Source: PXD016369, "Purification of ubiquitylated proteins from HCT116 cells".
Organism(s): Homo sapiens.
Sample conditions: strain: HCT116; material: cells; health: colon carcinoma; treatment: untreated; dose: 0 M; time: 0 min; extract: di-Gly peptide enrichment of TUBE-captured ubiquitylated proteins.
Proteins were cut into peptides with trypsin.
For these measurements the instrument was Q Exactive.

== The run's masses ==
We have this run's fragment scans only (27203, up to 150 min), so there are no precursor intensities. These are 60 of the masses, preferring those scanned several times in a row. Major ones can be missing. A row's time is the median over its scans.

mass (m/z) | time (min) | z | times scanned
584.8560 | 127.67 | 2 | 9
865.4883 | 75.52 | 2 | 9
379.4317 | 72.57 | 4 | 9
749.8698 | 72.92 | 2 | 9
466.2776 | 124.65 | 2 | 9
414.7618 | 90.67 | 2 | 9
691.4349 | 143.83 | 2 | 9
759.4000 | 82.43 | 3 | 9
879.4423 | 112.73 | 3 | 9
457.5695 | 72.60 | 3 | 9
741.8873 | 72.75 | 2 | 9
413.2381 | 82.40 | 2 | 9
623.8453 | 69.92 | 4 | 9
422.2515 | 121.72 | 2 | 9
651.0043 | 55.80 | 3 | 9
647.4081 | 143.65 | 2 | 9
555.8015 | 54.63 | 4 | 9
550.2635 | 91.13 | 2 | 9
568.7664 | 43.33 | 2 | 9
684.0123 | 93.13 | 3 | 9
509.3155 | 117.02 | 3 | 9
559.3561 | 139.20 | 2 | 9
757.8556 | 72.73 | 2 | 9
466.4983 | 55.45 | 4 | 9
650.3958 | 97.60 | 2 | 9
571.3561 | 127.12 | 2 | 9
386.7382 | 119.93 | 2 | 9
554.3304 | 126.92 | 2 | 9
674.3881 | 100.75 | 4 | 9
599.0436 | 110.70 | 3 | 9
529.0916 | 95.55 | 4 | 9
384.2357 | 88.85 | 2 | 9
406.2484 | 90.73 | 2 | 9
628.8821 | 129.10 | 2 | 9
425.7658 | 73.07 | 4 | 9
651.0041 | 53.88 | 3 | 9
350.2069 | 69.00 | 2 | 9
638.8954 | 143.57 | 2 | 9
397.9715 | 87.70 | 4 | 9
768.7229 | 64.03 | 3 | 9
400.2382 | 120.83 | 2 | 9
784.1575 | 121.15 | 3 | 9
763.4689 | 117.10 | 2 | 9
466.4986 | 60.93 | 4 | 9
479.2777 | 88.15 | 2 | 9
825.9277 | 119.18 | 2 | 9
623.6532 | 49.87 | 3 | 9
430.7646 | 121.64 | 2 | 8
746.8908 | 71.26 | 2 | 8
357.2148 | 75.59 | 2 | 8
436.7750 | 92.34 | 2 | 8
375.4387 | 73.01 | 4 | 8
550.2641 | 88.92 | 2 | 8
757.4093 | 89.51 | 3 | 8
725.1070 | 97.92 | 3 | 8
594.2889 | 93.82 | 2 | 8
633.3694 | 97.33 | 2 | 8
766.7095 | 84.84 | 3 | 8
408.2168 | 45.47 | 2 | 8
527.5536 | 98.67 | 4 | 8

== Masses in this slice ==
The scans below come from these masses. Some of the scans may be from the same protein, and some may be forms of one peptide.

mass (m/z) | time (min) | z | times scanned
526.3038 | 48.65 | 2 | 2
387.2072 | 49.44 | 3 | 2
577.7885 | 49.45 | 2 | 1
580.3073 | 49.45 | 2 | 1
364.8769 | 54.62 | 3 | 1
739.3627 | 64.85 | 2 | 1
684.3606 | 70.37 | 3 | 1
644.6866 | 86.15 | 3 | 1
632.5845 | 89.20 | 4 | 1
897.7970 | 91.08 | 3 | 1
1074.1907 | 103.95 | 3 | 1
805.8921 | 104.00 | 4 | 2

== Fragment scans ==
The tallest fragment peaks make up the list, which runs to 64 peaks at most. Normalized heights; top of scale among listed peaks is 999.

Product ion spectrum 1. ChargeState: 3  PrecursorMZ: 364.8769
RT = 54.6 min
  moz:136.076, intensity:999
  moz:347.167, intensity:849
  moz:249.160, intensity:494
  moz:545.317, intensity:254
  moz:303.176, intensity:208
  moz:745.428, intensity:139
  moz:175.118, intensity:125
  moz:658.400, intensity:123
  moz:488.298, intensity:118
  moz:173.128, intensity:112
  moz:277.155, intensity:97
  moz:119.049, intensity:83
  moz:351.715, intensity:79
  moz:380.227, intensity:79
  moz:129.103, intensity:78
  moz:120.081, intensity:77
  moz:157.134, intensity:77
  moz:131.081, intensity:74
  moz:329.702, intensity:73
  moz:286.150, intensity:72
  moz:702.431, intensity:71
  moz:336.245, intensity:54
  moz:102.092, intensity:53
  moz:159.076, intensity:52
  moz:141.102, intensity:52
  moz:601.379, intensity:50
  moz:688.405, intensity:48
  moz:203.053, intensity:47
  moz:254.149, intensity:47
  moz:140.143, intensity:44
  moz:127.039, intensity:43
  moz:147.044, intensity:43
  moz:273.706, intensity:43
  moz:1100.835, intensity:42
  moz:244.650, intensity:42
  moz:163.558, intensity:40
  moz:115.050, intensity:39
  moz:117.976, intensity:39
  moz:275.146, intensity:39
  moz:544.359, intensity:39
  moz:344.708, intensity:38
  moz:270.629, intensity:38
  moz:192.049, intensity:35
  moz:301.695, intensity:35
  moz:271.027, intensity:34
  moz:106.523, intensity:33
Peaks accounted for: {"y1 +R": 175.118, "y2 +Q": 303.176, "y3 +K[+114.0429]": 545.317, "y4 +L": 658.400, "y4++": 329.702, "y5 +S": 745.428, "b2 +YI": 277.155, "y2-NH3": 286.150, "a2": 249.160, "internal AS-CO": 131.081, "internal AS": 159.076, "immonium Y": 136.076}
Shortlist:
1. YIASLK[+114.0429]QR (secure, 99%)
From: Proteasome subunit alpha type-7 (PSMA7, O14818)

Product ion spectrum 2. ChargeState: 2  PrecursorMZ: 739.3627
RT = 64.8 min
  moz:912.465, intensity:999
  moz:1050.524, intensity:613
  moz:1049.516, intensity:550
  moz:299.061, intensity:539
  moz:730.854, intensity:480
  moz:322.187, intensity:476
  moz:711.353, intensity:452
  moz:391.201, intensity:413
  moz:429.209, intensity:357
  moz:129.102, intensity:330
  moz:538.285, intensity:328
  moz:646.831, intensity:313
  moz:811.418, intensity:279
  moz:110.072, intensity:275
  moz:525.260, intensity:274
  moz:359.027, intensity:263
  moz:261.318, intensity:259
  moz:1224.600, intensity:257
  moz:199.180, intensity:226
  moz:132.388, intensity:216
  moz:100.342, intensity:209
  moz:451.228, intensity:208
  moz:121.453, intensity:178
Peaks accounted for: {"y2 +FR": 322.187, "y3 +E": 451.228, "y6 +NFV": 811.418, "y7 +T": 912.465, "y8 +H": 1049.516, "y8++": 525.260, "b3 +DAK[+114.0429]": 429.209, "precursor-NH3++": 730.854, "immonium H": 110.072, "y8 iso1": 1050.524}
Shortlist:
1. DAK[+114.0429]HTNFVEFR (secure, 99%)
From: AP-2 complex subunit sigma (AP2S1, P53680)

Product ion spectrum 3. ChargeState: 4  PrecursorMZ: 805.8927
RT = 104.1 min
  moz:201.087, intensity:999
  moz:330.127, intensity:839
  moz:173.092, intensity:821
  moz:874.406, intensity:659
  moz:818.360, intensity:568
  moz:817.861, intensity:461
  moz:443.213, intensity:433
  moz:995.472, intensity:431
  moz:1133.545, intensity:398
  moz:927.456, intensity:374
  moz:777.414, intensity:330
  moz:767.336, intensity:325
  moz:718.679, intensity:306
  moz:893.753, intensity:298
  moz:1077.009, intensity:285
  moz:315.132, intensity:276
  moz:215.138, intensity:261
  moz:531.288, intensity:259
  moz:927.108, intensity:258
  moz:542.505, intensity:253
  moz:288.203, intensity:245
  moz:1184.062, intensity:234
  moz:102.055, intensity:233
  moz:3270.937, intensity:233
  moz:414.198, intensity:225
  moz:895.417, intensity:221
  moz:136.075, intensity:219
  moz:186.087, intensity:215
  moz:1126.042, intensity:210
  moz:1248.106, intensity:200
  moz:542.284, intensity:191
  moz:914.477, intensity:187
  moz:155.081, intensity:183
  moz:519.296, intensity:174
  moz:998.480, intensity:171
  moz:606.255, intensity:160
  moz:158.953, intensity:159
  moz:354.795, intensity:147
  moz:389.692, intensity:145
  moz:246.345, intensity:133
Peaks accounted for: {"y2 +LR": 288.203, "y4 +NE": 531.288, "y6 +FV": 777.414, "y7 +H": 914.477, "y12++": 767.336, "y13++ +T": 817.861, "y14++ +L": 874.406, "y15++ +K[+114.0429]": 995.472, "y16++ +Y": 1077.009, "y17++ +L": 1133.545, "y21+++": 893.753, "b2 +AE": 201.087, "b3 +E": 330.127, "b4 +L": 443.213, "b5 +V": 542.284, "a2": 173.092, "internal GQ": 186.087, "internal LT": 215.138, "internal VGQE": 414.198, "immonium E": 102.055, "immonium Y": 136.075, "y13++ iso1": 818.360}
Shortlist:
1. AEELVGQEVLYK[+114.0429]LTSENC[+57.0215]EHFVNELR (secure, 99%)
From: Phospholipase A and acyltransferase 3 (PLAAT3, P53816)

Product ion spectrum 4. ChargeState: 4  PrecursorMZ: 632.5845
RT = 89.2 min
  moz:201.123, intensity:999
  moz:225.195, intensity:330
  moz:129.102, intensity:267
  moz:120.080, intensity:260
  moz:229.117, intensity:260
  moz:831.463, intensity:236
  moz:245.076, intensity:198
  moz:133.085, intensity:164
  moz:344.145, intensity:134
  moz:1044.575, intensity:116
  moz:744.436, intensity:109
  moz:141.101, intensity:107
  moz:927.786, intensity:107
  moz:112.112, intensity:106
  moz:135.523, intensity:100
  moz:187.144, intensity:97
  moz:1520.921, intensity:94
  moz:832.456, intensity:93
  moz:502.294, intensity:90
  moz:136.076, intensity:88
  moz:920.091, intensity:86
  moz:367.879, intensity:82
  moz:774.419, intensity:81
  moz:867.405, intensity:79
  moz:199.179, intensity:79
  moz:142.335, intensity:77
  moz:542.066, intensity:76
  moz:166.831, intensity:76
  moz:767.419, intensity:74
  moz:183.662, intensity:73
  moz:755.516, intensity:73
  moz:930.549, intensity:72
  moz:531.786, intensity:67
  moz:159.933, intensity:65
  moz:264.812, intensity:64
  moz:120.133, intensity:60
Peaks accounted for: {"y5": 502.294, "y6 +K[+114.0429]": 744.436, "y7 +S": 831.463, "y8 +V": 930.549, "y9 +N": 1044.575, "b2 +DL": 229.117, "b3 +D": 344.145, "y1-H2O": 129.102, "a2": 201.123, "internal DE": 245.076, "immonium F": 120.080}
Shortlist:
1. DLDEVLQTHSVFVNVSK[+114.0429]GQVAK (probable, 90%)
From: Ribosome maturation protein SBDS (SBDS, Q9Y3A5)

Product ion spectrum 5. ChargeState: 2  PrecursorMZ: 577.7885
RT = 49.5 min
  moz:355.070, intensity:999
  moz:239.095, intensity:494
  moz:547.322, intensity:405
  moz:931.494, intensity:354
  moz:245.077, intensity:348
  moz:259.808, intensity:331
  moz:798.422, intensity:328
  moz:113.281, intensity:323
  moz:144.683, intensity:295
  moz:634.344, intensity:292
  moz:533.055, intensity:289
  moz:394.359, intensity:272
Peaks accounted for: {"y4": 547.322, "y5 +S": 634.344, "b2 +ED": 245.077}
Shortlist:
1. EDIYSSAK[+114.0429]K (favoured, 65%)
2. EDIYSSAKK[+114.0429] (outside chance, 10%)
From: Estradiol 17-beta-dehydrogenase 11 (HSD17B11, Q8NBQ5), if the peptide is right

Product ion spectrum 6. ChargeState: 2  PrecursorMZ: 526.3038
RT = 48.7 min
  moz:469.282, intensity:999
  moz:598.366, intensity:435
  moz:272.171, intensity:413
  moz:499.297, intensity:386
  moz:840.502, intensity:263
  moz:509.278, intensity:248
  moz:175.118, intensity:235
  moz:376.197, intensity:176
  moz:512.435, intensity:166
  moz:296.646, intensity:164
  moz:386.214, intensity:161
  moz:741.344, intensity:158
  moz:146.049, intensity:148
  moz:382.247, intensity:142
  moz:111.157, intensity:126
Peaks accounted for: {"y1 +R": 175.118, "y2 +P": 272.171, "y3 +N": 386.214, "y4 +L": 499.297, "y5 +V": 598.366, "y6 +K[+114.0429]": 840.502, "y7++ +P": 469.282}
Shortlist:
1. NPK[+114.0429]VLNPR (secure, 99%)
From: RNA-binding protein NOB1 (NOB1, Q9ULX3)

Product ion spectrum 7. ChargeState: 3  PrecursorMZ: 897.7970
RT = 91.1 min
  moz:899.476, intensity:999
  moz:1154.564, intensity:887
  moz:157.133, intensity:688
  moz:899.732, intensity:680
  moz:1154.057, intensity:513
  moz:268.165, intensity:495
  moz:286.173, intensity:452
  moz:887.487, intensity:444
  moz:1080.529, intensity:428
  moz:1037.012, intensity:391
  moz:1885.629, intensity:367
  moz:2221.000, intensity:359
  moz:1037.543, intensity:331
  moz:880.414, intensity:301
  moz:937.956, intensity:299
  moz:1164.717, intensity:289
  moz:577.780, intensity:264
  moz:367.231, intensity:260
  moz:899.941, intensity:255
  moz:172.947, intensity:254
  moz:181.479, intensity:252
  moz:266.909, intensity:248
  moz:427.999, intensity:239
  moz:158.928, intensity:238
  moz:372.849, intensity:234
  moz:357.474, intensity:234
Peaks accounted for: {"y7": 887.487, "y17++": 1037.012, "y18++ +S": 1080.529, "y19++ +F": 1154.057, "b3 +AIT": 286.173, "b3-H2O": 268.165, "b4-H2O": 367.231, "a2": 157.133, "y19++ iso1": 1154.564}
Shortlist:
1. AITVFSPDGHLFQVEYAQEAVKK[+114.0429] (uncertain, 45%)
2. AITVFSPDGHLFQVEYAQEAVK[+114.0429]K (outside chance, 10%)
From: Proteasome subunit alpha type-7 (PSMA7, O14818) (or a close relative), if the peptide is right

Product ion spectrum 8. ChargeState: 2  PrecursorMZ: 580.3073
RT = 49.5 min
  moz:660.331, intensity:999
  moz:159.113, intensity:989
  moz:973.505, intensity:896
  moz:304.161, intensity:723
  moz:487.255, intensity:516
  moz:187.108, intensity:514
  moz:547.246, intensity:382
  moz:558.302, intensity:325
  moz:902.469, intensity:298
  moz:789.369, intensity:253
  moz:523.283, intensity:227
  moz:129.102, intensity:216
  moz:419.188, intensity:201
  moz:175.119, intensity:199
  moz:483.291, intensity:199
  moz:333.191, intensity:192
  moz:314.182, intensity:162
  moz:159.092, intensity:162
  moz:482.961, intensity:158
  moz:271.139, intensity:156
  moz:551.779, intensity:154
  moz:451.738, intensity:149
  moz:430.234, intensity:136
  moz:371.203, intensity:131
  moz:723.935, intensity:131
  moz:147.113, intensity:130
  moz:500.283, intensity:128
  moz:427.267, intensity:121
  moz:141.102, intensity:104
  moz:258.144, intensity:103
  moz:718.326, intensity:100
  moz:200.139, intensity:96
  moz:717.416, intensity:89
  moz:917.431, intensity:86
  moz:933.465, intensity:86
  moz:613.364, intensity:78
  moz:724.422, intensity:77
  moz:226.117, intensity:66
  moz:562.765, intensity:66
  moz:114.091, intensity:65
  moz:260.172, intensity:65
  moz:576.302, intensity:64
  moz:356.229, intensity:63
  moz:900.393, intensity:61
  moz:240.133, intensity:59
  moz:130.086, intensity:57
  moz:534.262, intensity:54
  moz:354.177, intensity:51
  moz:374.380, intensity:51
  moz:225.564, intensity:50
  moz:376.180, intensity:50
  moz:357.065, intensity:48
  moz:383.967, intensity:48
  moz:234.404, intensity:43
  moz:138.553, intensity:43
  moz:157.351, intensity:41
Peaks accounted for: {"y1 +R": 175.119, "y2 +E": 304.161, "y3 +D": 419.188, "y4 +Q": 547.246, "y5 +L": 660.331, "y6 +K[+114.0429]": 902.469, "y6++": 451.738, "y7 +A": 973.505, "y7++": 487.255, "b2 +SV": 187.108, "b3 +A": 258.144, "b4 +K[+114.0429]": 500.283, "b5 +L": 613.364, "b3-H2O": 240.133, "a2": 159.113, "internal AK[+114.0429]": 314.182, "internal K[+114.0429]L": 356.229, "internal AK[+114.0429]L": 427.267}
Shortlist:
1. SVAK[+114.0429]LQDER (secure, 99%)
From: Proteasome subunit alpha type-7 (PSMA7, O14818) (or a close relative)

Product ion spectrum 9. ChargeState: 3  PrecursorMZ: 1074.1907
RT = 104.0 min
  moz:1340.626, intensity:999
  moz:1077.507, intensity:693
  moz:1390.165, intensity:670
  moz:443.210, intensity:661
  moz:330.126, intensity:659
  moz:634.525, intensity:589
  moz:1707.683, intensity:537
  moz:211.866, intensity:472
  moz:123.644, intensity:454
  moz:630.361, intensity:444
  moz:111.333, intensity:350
Peaks accounted for: {"y5": 630.361, "b3 +AEE": 330.126, "b4 +L": 443.210}
Shortlist:
1. AEELVGQEVLYK[+114.0429]LTSENC[+57.0215]EHFVNELR (uncertain, 60%)
From: Phospholipase A and acyltransferase 3 (PLAAT3, P53816), if the peptide is right

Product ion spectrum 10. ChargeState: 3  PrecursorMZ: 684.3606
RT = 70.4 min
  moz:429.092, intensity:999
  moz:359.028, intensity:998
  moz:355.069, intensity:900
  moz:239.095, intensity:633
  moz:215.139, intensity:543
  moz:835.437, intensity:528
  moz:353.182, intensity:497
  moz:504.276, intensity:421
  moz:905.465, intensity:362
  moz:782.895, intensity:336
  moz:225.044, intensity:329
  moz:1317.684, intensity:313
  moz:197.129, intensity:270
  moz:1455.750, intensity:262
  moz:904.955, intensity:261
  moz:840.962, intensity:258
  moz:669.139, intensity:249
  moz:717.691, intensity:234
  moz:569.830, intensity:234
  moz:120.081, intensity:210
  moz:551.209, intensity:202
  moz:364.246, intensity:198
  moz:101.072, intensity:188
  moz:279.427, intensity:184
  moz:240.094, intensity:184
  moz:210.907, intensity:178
Peaks accounted for: no ion series assigned
Shortlist: none found

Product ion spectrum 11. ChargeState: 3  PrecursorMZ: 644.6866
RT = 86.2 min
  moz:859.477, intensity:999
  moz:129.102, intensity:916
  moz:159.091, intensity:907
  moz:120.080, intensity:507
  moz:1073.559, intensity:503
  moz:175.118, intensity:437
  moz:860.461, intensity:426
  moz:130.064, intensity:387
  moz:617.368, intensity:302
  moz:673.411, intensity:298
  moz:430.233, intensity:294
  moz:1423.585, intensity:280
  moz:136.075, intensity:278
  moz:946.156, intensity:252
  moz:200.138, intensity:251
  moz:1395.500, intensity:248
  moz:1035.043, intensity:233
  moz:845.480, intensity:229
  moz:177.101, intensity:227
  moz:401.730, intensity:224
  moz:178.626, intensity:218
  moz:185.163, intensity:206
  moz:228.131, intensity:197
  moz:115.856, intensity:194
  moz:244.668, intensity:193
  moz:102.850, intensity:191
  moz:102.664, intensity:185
Peaks accounted for: {"y1 +R": 175.118, "y4 +K[+114.0429]SL": 617.368, "y6++ +GQ": 401.730, "y7++ +G": 430.233, "b6": 673.411, "b7 +W": 859.477, "b9 +DV": 1073.559, "a2": 177.101, "internal LN-CO": 200.138, "internal LN": 228.131, "immonium F": 120.080, "immonium W": 159.091}
Shortlist:
1. GFKLNIWDVGGQK[+114.0429]SLR (probable, 90%)
From: ADP-ribosylation factor-like protein 2 (ARL2, P36404)

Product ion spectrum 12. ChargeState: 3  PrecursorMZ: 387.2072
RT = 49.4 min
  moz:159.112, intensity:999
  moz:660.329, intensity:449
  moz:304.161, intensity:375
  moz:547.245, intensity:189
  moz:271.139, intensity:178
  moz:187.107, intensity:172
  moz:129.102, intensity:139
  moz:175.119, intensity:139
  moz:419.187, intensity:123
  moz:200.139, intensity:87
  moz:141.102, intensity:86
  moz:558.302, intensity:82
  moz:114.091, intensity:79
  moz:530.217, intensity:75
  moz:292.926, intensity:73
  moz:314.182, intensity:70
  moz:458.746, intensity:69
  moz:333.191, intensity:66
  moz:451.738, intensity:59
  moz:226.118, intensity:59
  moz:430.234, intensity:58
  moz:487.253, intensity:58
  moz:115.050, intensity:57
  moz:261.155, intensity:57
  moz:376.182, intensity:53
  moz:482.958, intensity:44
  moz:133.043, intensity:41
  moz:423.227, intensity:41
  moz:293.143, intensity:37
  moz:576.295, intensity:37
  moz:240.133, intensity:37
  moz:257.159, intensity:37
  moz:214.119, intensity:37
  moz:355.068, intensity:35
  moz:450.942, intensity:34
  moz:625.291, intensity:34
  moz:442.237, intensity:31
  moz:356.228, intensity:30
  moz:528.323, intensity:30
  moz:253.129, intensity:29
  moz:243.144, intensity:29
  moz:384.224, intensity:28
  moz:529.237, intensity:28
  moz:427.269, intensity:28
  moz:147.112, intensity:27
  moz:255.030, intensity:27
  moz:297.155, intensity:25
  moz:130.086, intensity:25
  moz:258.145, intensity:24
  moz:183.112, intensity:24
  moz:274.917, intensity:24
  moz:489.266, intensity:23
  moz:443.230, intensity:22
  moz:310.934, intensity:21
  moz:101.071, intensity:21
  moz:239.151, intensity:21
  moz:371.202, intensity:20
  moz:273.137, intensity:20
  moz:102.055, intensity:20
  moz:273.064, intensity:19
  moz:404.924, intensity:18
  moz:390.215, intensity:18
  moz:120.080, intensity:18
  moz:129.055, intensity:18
Same neutral mass as scan 8, at another charge and at about the same time. Recurring here: that scan's b3, y1, y2, y3, y4, y5, y6++ and y7++.
Peaks accounted for: {"y1 +R": 175.119, "y2 +E": 304.161, "y3 +D": 419.187, "y4 +Q": 547.245, "y5 +L": 660.329, "y6++ +K[+114.0429]": 451.738, "y7++ +A": 487.253, "b2 +SV": 187.107, "b3 +A": 258.145, "y4-H2O": 529.237, "y4-NH3": 530.217, "b3-H2O": 240.133, "a2": 159.112, "internal AK[+114.0429]": 314.182, "internal K[+114.0429]L": 356.228, "immonium Q": 101.071, "immonium E": 102.055}
Shortlist:
1. SVAK[+114.0429]LQDER (secure, 99%)
From: Proteasome subunit alpha type-7 (PSMA7, O14818) (or a close relative)

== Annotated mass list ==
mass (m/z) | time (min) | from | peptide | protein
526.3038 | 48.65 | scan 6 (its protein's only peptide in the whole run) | NPK[+114.0429]VLNPR | NOB1 (rests on one peptide)
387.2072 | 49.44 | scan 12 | SVAK[+114.0429]LQDER | PSMA7 (or a close relative)
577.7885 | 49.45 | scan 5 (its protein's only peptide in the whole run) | EDIYSSAK[+114.0429]K (uncertain) | HSD17B11, if the peptide is right (rests on one peptide)
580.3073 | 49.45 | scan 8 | SVAK[+114.0429]LQDER | PSMA7 (or a close relative)
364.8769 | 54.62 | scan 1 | YIASLK[+114.0429]QR | PSMA7
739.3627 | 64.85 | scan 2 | DAK[+114.0429]HTNFVEFR | AP2S1
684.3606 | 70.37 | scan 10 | not assigned | -
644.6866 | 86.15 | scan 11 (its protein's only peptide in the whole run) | GFKLNIWDVGGQK[+114.0429]SLR | ARL2 (rests on one peptide)
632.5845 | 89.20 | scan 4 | DLDEVLQTHSVFVNVSK[+114.0429]GQVAK | SBDS
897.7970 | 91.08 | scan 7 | AITVFSPDGHLFQVEYAQEAVKK[+114.0429] (only a guess) | PSMA7 (or a close relative), if the peptide is right
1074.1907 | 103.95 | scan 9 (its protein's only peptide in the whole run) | AEELVGQEVLYK[+114.0429]LTSENC[+57.0215]EHFVNELR (uncertain) | PLAAT3, if the peptide is right (rests on one peptide)
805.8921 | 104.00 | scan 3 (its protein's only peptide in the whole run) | AEELVGQEVLYK[+114.0429]LTSENC[+57.0215]EHFVNELR | PLAAT3 (rests on one peptide)

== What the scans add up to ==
- Scans 1, 8 and 12: 2 peptides of Proteasome subunit alpha type-7 (PSMA7, O14818). These scans cover residues 49-57 and 110-117 of its 248 residues. 1 of the peptides could also come from a close relative. Scan 7 may belong here too.